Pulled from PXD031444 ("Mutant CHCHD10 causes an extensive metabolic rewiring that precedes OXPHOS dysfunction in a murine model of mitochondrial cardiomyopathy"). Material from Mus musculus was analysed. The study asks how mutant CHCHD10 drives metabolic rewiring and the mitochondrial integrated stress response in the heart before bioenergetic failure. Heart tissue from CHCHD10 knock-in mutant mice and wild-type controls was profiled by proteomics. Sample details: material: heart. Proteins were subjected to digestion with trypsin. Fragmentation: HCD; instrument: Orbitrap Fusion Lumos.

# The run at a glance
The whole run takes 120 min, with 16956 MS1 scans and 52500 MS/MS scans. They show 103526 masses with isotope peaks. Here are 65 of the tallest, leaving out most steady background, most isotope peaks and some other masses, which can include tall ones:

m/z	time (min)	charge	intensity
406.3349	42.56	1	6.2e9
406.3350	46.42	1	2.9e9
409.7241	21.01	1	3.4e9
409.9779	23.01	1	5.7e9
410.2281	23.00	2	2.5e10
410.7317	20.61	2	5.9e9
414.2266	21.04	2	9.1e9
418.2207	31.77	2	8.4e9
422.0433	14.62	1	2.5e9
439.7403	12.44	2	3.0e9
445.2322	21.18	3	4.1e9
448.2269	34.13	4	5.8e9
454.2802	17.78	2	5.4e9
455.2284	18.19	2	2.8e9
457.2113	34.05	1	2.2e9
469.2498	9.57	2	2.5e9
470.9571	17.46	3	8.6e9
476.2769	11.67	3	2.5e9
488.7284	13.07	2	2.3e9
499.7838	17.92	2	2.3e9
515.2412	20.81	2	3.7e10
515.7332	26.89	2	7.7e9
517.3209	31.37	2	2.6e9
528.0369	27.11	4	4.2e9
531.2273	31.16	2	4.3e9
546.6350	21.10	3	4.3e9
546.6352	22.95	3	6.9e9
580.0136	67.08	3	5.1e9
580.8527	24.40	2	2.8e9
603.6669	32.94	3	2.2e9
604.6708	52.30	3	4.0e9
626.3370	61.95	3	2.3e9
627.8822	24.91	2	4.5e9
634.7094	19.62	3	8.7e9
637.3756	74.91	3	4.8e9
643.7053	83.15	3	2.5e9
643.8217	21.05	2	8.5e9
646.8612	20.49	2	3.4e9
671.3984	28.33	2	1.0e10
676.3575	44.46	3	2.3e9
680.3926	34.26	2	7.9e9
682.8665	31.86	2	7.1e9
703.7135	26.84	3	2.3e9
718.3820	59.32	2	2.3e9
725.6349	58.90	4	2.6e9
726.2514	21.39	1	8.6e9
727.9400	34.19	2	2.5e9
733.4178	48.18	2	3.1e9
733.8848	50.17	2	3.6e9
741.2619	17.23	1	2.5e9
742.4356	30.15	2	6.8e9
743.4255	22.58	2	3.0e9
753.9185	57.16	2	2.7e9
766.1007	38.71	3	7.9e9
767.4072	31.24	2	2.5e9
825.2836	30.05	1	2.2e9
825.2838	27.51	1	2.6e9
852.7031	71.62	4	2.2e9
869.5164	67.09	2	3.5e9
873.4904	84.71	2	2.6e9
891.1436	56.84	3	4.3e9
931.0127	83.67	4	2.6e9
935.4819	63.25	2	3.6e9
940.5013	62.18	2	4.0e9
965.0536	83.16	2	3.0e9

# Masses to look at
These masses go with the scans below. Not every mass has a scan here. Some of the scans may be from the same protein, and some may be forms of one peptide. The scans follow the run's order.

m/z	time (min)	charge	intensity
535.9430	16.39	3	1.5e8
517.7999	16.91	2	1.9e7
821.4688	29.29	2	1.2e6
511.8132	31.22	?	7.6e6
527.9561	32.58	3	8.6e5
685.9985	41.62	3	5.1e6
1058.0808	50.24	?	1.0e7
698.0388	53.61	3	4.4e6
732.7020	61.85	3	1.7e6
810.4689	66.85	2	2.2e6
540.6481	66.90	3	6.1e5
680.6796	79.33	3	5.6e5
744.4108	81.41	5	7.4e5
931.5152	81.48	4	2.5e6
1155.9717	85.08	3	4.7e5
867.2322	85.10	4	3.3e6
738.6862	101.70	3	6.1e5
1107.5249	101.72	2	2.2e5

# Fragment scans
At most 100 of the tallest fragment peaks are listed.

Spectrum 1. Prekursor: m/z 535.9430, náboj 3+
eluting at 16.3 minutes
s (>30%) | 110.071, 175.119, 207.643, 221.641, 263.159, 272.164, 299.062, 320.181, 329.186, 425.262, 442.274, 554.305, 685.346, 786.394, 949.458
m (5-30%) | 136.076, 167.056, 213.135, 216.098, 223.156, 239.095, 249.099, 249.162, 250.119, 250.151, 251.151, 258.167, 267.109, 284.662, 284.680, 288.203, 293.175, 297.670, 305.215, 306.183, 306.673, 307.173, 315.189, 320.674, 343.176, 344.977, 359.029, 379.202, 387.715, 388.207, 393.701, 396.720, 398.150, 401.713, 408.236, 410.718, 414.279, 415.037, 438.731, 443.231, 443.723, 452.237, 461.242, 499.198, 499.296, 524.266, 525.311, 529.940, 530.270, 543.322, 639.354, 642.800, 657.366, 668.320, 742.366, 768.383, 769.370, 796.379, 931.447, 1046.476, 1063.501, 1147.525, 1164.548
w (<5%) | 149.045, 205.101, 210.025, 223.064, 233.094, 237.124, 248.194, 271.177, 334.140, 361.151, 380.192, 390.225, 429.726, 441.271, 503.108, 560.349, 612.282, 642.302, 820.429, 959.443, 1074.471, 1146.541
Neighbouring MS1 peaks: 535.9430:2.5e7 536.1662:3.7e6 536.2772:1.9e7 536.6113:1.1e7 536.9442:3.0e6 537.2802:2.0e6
Proposed sequence: (tmtpro)-HTNYTMEHIR - 50% / (tmtpro)-HTNYTMEHLR - 50%
Protein: Alpha-actinin-2 (Actn2, Q9JI91) (or a close relative)
Interpreted peaks for the leading candidate: 786.394 [y6], 685.346 [y5], 442.274 [b1], 329.186 [b3(2+)], 320.181 [b3-H2O(2+)], 221.641 [b1(2+)], 949.458 [y7], 263.159 [b2-H2O(2+)], 425.262 [y3], 554.305 [y4], 175.119 [y1], 110.071 [Imm-H], 272.164 [b2(2+)], 414.279 [a1], 136.076 [Imm-Y], 1063.501 [y8], 452.237 [b5-H2O(2+)], 657.366 [b3], 410.718 [b4(2+)], 288.203 [y2], 305.215 [cleaved tag], 1164.548 [y9], 543.322 [b2], 408.236 [y3-NH3], 398.150 [MEH internal], 320.674 [b3-NH3(2+)], 216.098 [TN internal], 530.270 [parent-NH3(3+)], 931.447 [y7-H2O], 769.370 [y6-NH3], 1046.476 [y8-NH3], 525.311 [b2-H2O], 499.198 [TMEH internal], 768.383 [y6-H2O], 267.109 [EH internal], 668.320 [y5-NH3], 251.151 [HI internal], 401.713 [b4-H2O(2+)], 1147.525 [y9-NH3], 461.242 [b5(2+)], 213.135 [y3(2+)], 639.354 [b3-H2O], 343.176 [y5(2+)], 529.940 [parent-H2O(3+)], 249.099 [EH-H2O internal], 393.701 [y6(2+)], 223.156 [HI-CO internal], 233.094 [TM internal], 820.429 [b4], 271.177 [y2-NH3], 205.101 [TM-CO internal], 380.192 [EHI internal], 1146.541 [y9-H2O]

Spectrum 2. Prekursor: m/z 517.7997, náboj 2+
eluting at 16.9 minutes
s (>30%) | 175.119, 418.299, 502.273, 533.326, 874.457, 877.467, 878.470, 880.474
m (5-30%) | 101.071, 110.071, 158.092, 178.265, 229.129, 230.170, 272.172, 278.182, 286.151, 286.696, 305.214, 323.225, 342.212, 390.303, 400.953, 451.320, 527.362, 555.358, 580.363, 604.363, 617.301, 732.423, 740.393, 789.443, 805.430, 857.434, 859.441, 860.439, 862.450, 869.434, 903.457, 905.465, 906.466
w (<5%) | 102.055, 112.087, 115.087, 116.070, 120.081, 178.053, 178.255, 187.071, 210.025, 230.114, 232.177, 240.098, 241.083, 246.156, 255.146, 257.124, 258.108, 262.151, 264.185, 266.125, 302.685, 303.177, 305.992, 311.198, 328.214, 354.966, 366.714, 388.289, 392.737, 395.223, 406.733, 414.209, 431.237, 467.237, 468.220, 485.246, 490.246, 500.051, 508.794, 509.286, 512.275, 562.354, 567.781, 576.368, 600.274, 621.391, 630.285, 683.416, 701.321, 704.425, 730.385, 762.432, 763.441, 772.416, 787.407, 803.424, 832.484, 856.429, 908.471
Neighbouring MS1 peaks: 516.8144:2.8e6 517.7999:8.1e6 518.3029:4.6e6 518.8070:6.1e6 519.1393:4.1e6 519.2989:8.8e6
Proposed sequence: (tmtpro)-LDAQGAR - 99%
Protein: Pyruvate dehydrogenase phosphatase regulatory subunit, mitochondrial (Pdpr, Q7TSQ8)
Interpreted peaks: 502.273 [y5], 533.326 [b2], 418.299 [b1], 175.119 [y1], 158.092 [y1-NH3], 305.214 [cleaved tag], 604.363 [b3], 789.443 [b5], 101.071 [Imm-Q], 286.151 [y3-NH3], 617.301 [y6], 390.303 [a1], 732.423 [b4], 229.129 [y2-NH3], 600.274 [y6-NH3], 303.177 [y3], 431.237 [y4], 112.087 [Imm-R-NH3], 772.416 [b5-NH3], 414.209 [y4-NH3], 485.246 [y5-NH3], 257.124 [AQG internal], 508.794 [parent-H2O(2+)], 576.368 [a3], 704.425 [a4], 246.156 [y2], 509.286 [parent-NH3(2+)]

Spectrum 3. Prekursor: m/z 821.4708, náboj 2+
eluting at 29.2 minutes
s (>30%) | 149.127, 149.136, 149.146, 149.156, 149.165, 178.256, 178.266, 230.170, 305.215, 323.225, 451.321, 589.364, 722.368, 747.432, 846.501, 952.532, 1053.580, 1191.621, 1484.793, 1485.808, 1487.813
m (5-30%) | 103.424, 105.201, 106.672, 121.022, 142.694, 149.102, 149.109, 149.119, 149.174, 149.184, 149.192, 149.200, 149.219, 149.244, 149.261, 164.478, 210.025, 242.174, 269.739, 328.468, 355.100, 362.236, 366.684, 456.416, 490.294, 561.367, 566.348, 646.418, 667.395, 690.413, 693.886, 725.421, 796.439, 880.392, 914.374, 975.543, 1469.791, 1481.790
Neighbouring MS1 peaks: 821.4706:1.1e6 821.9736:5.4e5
Proposed sequence: (tmtpro)-GQVTGVETDK(tmtpro) - 99%
Protein: Pyruvate dehydrogenase phosphatase regulatory subunit, mitochondrial (Pdpr, Q7TSQ8)
Interpreted peaks: 451.321 [y1], 1191.621 [b9], 589.364 [b3], 1053.580 [y7], 846.501 [b6], 747.432 [b5], 952.532 [y6], 305.215 [cleaved tag], 796.439 [y4], 667.395 [y3], 490.294 [b2], 362.236 [b1], 561.367 [a3], 975.543 [b7], 690.413 [b4], 566.348 [y2]

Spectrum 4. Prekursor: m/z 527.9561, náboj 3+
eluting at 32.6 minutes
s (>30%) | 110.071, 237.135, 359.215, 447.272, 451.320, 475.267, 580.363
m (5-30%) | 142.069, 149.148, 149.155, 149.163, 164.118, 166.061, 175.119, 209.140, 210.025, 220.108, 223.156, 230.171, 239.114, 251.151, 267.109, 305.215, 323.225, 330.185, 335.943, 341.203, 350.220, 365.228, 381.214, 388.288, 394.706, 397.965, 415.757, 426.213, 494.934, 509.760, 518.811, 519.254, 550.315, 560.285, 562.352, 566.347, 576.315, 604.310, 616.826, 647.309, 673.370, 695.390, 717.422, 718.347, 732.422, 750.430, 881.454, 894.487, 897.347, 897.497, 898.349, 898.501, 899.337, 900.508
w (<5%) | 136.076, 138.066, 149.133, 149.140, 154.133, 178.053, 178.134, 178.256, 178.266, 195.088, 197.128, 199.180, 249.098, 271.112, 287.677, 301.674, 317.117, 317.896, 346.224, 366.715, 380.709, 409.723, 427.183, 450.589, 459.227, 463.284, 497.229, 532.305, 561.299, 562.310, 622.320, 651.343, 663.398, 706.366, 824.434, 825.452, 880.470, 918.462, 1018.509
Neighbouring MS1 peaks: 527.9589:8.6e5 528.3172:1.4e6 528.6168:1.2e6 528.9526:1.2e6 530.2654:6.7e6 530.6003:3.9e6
Proposed sequence: (tmtpro)-TGSISLAQTQDR with an M+1 precursor - 75%
Protein: Pyruvate dehydrogenase phosphatase regulatory subunit, mitochondrial (Pdpr, Q7TSQ8), if the peptide is right
Interpreted peaks: 550.315 [b3], 305.215 [cleaved tag], 718.347 [y6], 175.119 [y1], 732.422 [b5-H2O], 750.430 [b5], 519.254 [y4], 647.309 [y5], 663.398 [b4], 918.462 [y8], 463.284 [b2], 532.305 [b3-H2O]

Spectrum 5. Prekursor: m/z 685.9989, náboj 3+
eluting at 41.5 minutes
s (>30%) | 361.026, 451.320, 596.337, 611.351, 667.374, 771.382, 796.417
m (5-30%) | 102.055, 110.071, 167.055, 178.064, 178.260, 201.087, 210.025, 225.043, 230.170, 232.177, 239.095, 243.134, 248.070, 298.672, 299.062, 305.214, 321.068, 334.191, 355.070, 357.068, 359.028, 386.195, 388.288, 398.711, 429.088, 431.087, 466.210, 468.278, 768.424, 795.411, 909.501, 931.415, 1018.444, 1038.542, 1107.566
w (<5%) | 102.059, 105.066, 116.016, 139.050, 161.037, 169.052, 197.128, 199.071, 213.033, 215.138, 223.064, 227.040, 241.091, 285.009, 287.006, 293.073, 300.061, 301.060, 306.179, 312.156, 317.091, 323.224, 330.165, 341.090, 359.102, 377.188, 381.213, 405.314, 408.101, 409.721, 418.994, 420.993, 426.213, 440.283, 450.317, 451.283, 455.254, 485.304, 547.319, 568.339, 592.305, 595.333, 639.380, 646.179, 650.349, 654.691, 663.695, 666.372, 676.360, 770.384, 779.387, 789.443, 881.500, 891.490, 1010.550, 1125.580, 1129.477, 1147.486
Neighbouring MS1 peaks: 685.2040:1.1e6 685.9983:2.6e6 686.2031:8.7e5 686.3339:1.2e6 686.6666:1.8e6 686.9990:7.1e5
Proposed sequence: (tmtpro)-YQAELESC(cam)C(cam)C(cam)K(tmtpro) - 99%
Protein: Mitochondrial potassium channel ATP-binding subunit (Abcb8, Q9CXJ4)
Interpreted peaks: 796.417 [b4], 451.320 [y1], 611.351 [y2], 771.382 [y3], 667.374 [b3], 596.337 [b2], 909.501 [b5], 468.278 [b1], 1038.542 [b6], 1018.444 [y5], 386.195 [y3(2+)], 931.415 [y4], 102.055 [Imm-E], 243.134 [EL internal], 305.214 [cleaved tag], 768.424 [a4], 248.070 [SC(cam) internal], 1107.566 [b7-H2O], 201.087 [AE internal], 466.210 [y4(2+)], 321.068 [C(cam)C(cam) internal], 306.179 [y2(2+)], 1147.486 [y6], 1125.580 [b7], 215.138 [EL-CO internal], 639.380 [a3], 1010.550 [a6], 440.283 [a1], 568.339 [a2], 881.500 [a5], 408.101 [SC(cam)C(cam) internal], 312.156 [LES-H2O internal], 293.073 [C(cam)C(cam)-CO internal], 891.490 [b5-H2O], 779.387 [b4-NH3], 1129.477 [y6-H2O], 650.349 [b3-NH3], 330.165 [LES internal]

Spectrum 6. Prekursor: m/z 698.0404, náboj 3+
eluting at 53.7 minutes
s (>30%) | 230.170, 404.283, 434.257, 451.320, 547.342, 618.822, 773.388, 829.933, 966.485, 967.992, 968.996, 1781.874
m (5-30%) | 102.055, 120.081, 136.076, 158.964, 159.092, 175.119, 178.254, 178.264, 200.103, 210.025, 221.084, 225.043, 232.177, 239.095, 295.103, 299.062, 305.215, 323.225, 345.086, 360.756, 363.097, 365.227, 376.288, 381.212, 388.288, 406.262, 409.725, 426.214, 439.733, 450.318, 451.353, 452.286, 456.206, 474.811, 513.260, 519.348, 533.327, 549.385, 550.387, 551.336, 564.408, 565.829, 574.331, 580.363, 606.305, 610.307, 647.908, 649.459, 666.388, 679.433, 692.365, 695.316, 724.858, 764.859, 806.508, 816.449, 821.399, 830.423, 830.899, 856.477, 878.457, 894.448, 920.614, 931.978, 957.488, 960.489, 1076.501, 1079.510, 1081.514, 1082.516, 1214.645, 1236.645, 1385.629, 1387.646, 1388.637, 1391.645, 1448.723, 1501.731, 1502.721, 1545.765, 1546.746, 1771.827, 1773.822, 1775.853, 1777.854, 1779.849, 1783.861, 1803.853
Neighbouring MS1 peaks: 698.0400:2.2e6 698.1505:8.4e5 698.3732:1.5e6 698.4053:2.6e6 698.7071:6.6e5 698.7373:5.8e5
Proposed sequence: (tmtpro)-ELPPDQAQYC(cam)IK(tmtpro) + a sodium ion in place of a proton (+21.982 Da) (site open) - 90%
Protein: Alpha-actinin-2 (Actn2, Q9JI91)
Interpreted peaks: 434.257 [b1], 773.388 [y10(2+)], 451.320 [y1], 547.342 [b2], 829.933 [y11(2+)], 1545.765 [y10], 305.215 [cleaved tag], 564.408 [y2], 1448.723 [y9], 519.348 [a2], 1214.645 [y7], 406.262 [a1], 692.365 [parent-NH3(3+)], 136.076 [Imm-Y], 724.858 [y9(2+)], 102.055 [Imm-E], 878.457 [b5]

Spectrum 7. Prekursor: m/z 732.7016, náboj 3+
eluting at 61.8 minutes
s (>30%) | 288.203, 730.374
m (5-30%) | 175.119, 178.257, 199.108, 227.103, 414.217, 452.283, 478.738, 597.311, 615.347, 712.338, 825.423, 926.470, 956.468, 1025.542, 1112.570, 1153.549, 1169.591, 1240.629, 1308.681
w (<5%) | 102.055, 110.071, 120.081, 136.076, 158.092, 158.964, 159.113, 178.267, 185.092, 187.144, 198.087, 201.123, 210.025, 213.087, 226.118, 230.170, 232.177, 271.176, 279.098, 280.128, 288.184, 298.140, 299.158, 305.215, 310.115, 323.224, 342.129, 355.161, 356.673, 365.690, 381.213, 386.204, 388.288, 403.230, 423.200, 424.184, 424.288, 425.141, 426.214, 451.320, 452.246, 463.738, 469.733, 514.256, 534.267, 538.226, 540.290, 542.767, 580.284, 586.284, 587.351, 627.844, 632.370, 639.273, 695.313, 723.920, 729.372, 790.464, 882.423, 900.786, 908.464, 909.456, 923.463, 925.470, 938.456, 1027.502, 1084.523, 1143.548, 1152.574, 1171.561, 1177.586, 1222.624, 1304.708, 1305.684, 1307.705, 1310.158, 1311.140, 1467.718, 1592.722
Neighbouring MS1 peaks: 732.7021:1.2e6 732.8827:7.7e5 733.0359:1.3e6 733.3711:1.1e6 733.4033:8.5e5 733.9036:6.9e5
Proposed sequence: (tmtpro)-FYDPEAGSVTLDGHDLR - 99%
Protein: Mitochondrial potassium channel ATP-binding subunit (Abcb8, Q9CXJ4)
Interpreted peaks: 730.374 [b3], 288.203 [y2], 597.311 [y5], 926.470 [y8], 227.103 [PE internal], 712.338 [y6], 956.468 [b5], 452.283 [b1], 615.347 [b2], 825.423 [y7], 1169.591 [y11], 175.119 [y1], 1025.542 [y9], 1240.629 [y12], 199.108 [PE-CO internal], 1112.570 [y10], 1153.549 [b8-H2O], 1027.502 [b6], 305.215 [cleaved tag], 298.140 [PEA internal], 136.076 [Imm-Y], 110.071 [Imm-H], 403.230 [y3], 424.288 [a1], 1084.523 [b7], 310.115 [DGH internal], 279.098 [YD internal], 355.161 [PEAG internal], 1171.561 [b8], 201.123 [VT internal], 102.055 [Imm-E], 356.673 [y6(2+)], 299.158 [y5(2+)], 425.141 [DGHD internal], 540.290 [y4], 120.081 [Imm-F], 1152.574 [y11-NH3], 342.129 [DPE internal], 463.738 [y8(2+)], 1222.624 [y12-H2O], 271.176 [y2-NH3], 158.092 [y1-NH3], 908.464 [y8-H2O], 695.313 [y6-NH3], 580.284 [y5-NH3], 587.351 [a2], 213.087 [DP internal], 386.204 [y3-NH3], 938.456 [b5-H2O], 423.200 [LDGH internal], 280.128 [PEA-H2O internal], 185.092 [DP-CO internal]

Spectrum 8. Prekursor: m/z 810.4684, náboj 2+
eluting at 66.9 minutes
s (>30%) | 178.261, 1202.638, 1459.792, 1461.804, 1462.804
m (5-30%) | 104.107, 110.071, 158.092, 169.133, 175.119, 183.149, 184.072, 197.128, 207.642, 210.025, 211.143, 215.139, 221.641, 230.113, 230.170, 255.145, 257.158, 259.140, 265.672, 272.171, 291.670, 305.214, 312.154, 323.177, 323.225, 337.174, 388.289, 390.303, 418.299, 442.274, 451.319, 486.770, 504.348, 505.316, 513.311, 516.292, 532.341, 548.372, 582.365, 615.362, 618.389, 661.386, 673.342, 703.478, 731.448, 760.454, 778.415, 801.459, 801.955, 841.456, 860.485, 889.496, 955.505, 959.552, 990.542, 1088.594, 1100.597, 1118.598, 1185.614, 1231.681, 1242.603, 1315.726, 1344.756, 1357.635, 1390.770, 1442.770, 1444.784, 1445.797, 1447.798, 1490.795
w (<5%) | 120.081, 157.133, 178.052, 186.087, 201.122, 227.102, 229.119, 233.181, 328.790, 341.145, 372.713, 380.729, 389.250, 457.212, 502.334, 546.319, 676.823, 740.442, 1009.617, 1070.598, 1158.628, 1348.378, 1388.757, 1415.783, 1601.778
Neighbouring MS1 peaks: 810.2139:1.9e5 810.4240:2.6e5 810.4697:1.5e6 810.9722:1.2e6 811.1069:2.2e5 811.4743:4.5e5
Proposed sequence: (tmtpro)-INEVETQILTR - 99%
Protein: Alpha-actinin-2 (Actn2, Q9JI91)
Interpreted peaks: 1202.638 [y10], 175.119 [y1], 305.214 [cleaved tag], 418.299 [b1], 959.552 [y8], 390.303 [a1], 661.386 [b3], 731.448 [y6], 889.496 [b5], 1118.598 [b7], 760.454 [b4], 801.955 [parent-NH3(2+)], 860.485 [y7], 532.341 [b2], 1088.594 [y9], 259.140 [y2-NH3], 1231.681 [b8], 990.542 [b6], 1185.614 [y10-NH3], 801.459 [parent-H2O(2+)], 504.348 [a2], 1344.756 [b9], 1100.597 [b7-H2O], 158.092 [y1-NH3], 389.250 [y3], 502.334 [y4]

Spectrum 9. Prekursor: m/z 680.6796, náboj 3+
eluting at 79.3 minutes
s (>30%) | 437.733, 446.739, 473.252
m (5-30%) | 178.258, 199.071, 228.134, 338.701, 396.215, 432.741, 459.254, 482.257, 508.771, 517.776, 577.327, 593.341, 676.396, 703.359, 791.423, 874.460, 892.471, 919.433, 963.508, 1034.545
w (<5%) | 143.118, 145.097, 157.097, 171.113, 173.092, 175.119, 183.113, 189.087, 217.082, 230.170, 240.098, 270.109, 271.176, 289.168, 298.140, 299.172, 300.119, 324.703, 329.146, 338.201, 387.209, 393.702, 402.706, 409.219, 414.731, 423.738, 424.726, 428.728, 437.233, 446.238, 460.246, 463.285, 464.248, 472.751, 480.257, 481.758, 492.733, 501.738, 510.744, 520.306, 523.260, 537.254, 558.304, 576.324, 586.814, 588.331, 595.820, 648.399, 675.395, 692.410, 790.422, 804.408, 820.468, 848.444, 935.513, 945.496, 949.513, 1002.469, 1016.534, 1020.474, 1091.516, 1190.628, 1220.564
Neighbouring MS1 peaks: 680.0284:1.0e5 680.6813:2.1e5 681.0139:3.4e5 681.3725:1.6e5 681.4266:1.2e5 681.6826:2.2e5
Proposed sequence: (tmtpro)-ET(-h2o)ADTDTAEQVIASFR - 15% / (tmtpro)-ETAD(-h2o)TDTAEQVIASFR - 15% / (tmtpro)-E(-h2o)TADTDTAEQVIASFR - 10%
Protein: Alpha-actinin-2 (Actn2, Q9JI91), if the peptide is right
Interpreted peaks for the leading candidate: 593.341 [y5], 703.359 [b4], 919.433 [b6], 692.410 [y6], 480.257 [y4], 820.468 [y7], 949.513 [y8], 588.331 [b3], 804.408 [b5], 409.219 [y3], 175.119 [y1], 1091.516 [b8], 1002.469 [b7-H2O], 1220.564 [b9], 1020.474 [b7]

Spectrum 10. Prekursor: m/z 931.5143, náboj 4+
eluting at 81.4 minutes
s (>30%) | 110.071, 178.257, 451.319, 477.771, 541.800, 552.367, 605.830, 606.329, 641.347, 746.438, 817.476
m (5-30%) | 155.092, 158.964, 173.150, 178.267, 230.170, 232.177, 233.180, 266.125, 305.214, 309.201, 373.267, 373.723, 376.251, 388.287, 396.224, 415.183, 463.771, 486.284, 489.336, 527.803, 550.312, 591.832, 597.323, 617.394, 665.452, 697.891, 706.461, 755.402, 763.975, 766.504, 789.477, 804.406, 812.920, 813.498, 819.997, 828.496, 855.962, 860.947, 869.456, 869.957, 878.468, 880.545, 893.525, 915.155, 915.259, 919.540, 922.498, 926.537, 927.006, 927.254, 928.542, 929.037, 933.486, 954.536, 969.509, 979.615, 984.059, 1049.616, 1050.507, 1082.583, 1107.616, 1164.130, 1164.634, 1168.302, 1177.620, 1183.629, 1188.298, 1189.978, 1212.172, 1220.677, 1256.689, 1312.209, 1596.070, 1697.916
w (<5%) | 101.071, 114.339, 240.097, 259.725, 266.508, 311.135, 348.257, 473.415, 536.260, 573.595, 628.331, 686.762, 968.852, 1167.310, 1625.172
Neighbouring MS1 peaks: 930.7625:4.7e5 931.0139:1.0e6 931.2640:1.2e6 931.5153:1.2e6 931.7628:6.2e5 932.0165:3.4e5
Proposed sequence: (tmtpro)-ALQEAHQQTLDDLQAEEDK(tmtpro)VNSLSK(tmtpro) - 90%
Protein: Myosin-3 (Myh3, P13541)
Interpreted peaks: 817.476 [b5], 746.438 [b4], 541.800 [b7(2+)], 110.071 [Imm-H], 606.329 [b8(2+) M+1], 605.830 [b8(2+)], 477.771 [b6(2+)], 451.319 [y1], 617.394 [b3], 954.536 [b6], 376.251 [b1], 489.336 [b2], 305.214 [cleaved tag], 927.006 [parent-H2O(4+)], 926.537 [a6], 1082.583 [b7], 1312.209 [y18-H2O(2+)], 969.509 [y20(3+)], 927.254 [parent-NH3(4+)], 789.477 [a5], 597.323 [b8-NH3(2+)], 348.257 [a1], 101.071 [Imm-Q]

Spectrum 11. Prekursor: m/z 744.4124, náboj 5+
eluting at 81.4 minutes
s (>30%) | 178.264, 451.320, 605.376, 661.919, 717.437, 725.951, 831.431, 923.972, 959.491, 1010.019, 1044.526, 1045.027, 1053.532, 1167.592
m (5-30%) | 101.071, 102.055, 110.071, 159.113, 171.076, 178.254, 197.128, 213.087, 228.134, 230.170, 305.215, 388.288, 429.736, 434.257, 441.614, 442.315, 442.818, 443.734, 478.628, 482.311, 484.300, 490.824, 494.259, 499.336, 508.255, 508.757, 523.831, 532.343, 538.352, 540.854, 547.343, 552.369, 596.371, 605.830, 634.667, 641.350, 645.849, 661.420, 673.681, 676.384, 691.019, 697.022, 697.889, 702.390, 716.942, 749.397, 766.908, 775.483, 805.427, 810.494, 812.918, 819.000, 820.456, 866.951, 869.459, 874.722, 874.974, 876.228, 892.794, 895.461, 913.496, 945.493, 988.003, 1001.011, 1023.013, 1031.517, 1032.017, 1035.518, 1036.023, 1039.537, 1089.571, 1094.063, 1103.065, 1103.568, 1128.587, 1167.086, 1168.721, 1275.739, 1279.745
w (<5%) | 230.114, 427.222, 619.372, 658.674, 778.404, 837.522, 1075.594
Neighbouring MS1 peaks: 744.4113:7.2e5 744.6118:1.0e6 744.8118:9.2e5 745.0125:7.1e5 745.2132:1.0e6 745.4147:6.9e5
Proposed sequence: (tmtpro)-ELEELSERLEEAGGVTSTQIELNK(tmtpro)K(tmtpro) with an M+3 precursor - 45% / (tmtpro)-ELEELSERLEEAGGVTSTQ(deam)IELNK(tmtpro)K(tmtpro) with an M+2 precursor - 35% / (tmtpro)-ELEELSERLEEAGGVTSTQIELN(deam)K(tmtpro)K(tmtpro) with an M+2 precursor - 10%
Protein: Myosin-3 (Myh3, P13541)
Interpreted peaks for the leading candidate: 923.972 [b14(2+)], 451.320 [y1], 831.431 [b11(2+)], 499.336 [y3(2+)], 805.427 [b4], 766.908 [b10(2+)], 866.951 [b12(2+)], 305.215 [cleaved tag], 895.461 [b13(2+)], 434.257 [b1], 490.824 [y3-NH3(2+)], 676.384 [b3], 101.071 [Imm-Q], 645.849 [b8(2+)], 547.343 [b2], 102.055 [Imm-E], 442.818 [y2(2+) M+1], 442.315 [y2(2+)], 702.390 [b9(2+)]

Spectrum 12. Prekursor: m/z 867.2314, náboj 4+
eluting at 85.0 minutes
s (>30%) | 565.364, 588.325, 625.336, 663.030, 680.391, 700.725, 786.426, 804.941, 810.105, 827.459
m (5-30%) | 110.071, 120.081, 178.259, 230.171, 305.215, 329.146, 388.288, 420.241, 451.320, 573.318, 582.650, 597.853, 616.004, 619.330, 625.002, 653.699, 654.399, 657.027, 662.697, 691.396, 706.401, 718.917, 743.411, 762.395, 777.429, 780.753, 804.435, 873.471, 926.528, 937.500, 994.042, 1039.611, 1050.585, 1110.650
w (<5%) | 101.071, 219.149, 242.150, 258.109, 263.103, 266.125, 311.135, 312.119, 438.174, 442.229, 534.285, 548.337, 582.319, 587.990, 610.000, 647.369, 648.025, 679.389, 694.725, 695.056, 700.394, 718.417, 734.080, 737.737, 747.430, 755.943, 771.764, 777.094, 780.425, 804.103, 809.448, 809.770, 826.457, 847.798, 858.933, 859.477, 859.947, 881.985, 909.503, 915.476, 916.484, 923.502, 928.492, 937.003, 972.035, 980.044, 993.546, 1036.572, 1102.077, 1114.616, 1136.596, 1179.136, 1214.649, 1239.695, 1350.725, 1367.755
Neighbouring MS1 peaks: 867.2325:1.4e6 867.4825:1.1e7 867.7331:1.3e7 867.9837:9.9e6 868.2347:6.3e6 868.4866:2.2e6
Proposed sequence: (tmtpro)-NNIDK(tmtpro)LEGDHQLIQEALVFDNK(tmtpro) - 90%
Protein: Alpha-actinin-2 (Actn2, Q9JI91)
Interpreted peaks: 827.459 [y4], 565.364 [y2], 680.391 [y3], 743.411 [b4-H2O], 926.528 [y5], 451.320 [y1], 804.435 [b9(2+)], 305.215 [cleaved tag], 1039.611 [y6], 329.146 [QEA internal], 110.071 [Imm-H], 662.697 [b12(3+)], 120.081 [Imm-F], 625.002 [b11(3+)], 1110.650 [y7], 582.319 [b10(3+)], 442.229 [IQEA internal], 1239.695 [y8], 809.448 [y4-H2O], 311.135 [QEA-H2O internal], 700.394 [b13(3+)], 548.337 [y2-NH3], 1367.755 [y9], 909.503 [y5-NH3], 809.770 [b16(3+)], 438.174 [GDHQ internal], 937.003 [b11(2+)], 993.546 [b12(2+)], 718.417 [b7(2+)], 101.071 [Imm-Q], 1350.725 [y9-NH3], 928.492 [b11-NH3(2+)]

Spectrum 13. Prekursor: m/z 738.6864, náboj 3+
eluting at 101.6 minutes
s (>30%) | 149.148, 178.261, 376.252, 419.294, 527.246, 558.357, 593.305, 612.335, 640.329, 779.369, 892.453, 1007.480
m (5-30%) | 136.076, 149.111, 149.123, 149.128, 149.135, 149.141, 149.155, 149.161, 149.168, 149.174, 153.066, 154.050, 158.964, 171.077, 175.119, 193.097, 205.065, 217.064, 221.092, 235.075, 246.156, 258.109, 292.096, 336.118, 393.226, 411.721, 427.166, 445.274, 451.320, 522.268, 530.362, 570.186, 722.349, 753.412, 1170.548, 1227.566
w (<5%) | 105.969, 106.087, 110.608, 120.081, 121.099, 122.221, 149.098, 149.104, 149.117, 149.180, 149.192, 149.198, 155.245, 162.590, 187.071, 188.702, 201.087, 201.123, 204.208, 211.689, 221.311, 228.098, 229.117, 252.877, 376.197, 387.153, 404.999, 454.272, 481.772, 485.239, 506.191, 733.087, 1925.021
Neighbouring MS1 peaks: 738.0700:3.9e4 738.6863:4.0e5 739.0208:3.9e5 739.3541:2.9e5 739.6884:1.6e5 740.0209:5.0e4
Proposed sequence: (tmtpro)-AC(triox)LISM(ox)GYDLGEAEFAR - 90%
Protein: Alpha-actinin-2 (Actn2, Q9JI91)
Interpreted peaks: 779.369 [y7], 527.246 [b2], 640.329 [b3], 892.453 [y8], 376.252 [b1], 1007.480 [y9], 612.335 [a3], 593.305 [y5], 136.076 [Imm-Y], 1227.566 [y11], 175.119 [y1], 235.075 [SM(ox) internal], 292.096 [SM(ox)G internal], 393.226 [y3], 722.349 [y6], 753.412 [b4], 1170.548 [y10], 217.064 [SM(ox)-H2O internal], 258.109 [GEA internal], 522.268 [y4], 193.097 [GY-CO internal], 221.092 [GY internal], 246.156 [y2], 336.118 [GYD internal], 205.065 [M(ox)G internal], 376.197 [y3-NH3], 201.123 [IS internal], 201.087 [EA internal], 387.153 [GEAE internal], 187.071 [GE internal], 120.081 [Imm-F], 229.117 [DL internal]

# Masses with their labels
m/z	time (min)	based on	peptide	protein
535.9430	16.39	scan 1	(tmtpro)-HTNYTMEHIR (I or L uncertain)	Actn2 (or a close relative)
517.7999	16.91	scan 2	(tmtpro)-LDAQGAR	Pdpr
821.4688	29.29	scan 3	(tmtpro)-GQVTGVETDK(tmtpro)	Pdpr
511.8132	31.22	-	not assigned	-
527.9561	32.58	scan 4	(tmtpro)-TGSISLAQTQDR with an M+1 precursor (uncertain)	Pdpr, if the peptide is right
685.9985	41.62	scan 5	(tmtpro)-YQAELESC(cam)C(cam)C(cam)K(tmtpro)	Abcb8
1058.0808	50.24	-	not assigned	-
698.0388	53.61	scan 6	(tmtpro)-ELPPDQAQYC(cam)IK(tmtpro) with a sodium ion in place of a proton (+21.982 Da) (unlocalised)	Actn2
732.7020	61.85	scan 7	(tmtpro)-FYDPEAGSVTLDGHDLR	Abcb8
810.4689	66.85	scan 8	(tmtpro)-INEVETQILTR	Actn2
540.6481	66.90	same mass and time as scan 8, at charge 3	(tmtpro)-INEVETQILTR	Actn2
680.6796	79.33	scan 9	(tmtpro)-ET(-h2o)ADTDTAEQVIASFR (only a guess)	Actn2, if the peptide is right
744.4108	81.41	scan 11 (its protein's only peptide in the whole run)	(tmtpro)-ELEELSERLEEAGGVTSTQIELNK(tmtpro)K(tmtpro) with an M+3 precursor (uncertain)	Myh3 (rests on one peptide)
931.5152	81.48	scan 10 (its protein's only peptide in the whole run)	(tmtpro)-ALQEAHQQTLDDLQAEEDK(tmtpro)VNSLSK(tmtpro)	Myh3 (rests on one peptide)
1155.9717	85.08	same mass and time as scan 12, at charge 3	(tmtpro)-NNIDK(tmtpro)LEGDHQLIQEALVFDNK(tmtpro)	Actn2
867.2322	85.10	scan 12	(tmtpro)-NNIDK(tmtpro)LEGDHQLIQEALVFDNK(tmtpro)	Actn2
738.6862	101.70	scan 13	(tmtpro)-AC(triox)LISM(ox)GYDLGEAEFAR	Actn2
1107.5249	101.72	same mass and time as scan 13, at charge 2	(tmtpro)-AC(triox)LISM(ox)GYDLGEAEFAR	Actn2

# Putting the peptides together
- Scans 1, 6, 8, 12 and 13: 5 peptides of Alpha-actinin-2 (Actn2, Q9JI91). These scans cover residues 690-721, 735-745, 780-796 and 853-864 of its 894 residues. 1 of the peptides could also come from a close relative. Scan 9 may belong here too.
- Scans 2 and 3: 2 peptides of Pyruvate dehydrogenase phosphatase regulatory subunit, mitochondrial (Pdpr, Q7TSQ8). These scans cover residues 219-228 and 465-471 of its 878 residues. Scan 4 may belong here too.
- Scans 5 and 7: 2 peptides of Mitochondrial potassium channel ATP-binding subunit (Abcb8, Q9CXJ4). These scans cover residues 339-349 and 505-521 of its 717 residues.
- Scans 10 and 11: 2 peptides of Myosin-3 (Myh3, P13541). These scans cover residues 999-1023 and 1143-1167 of its 1940 residues.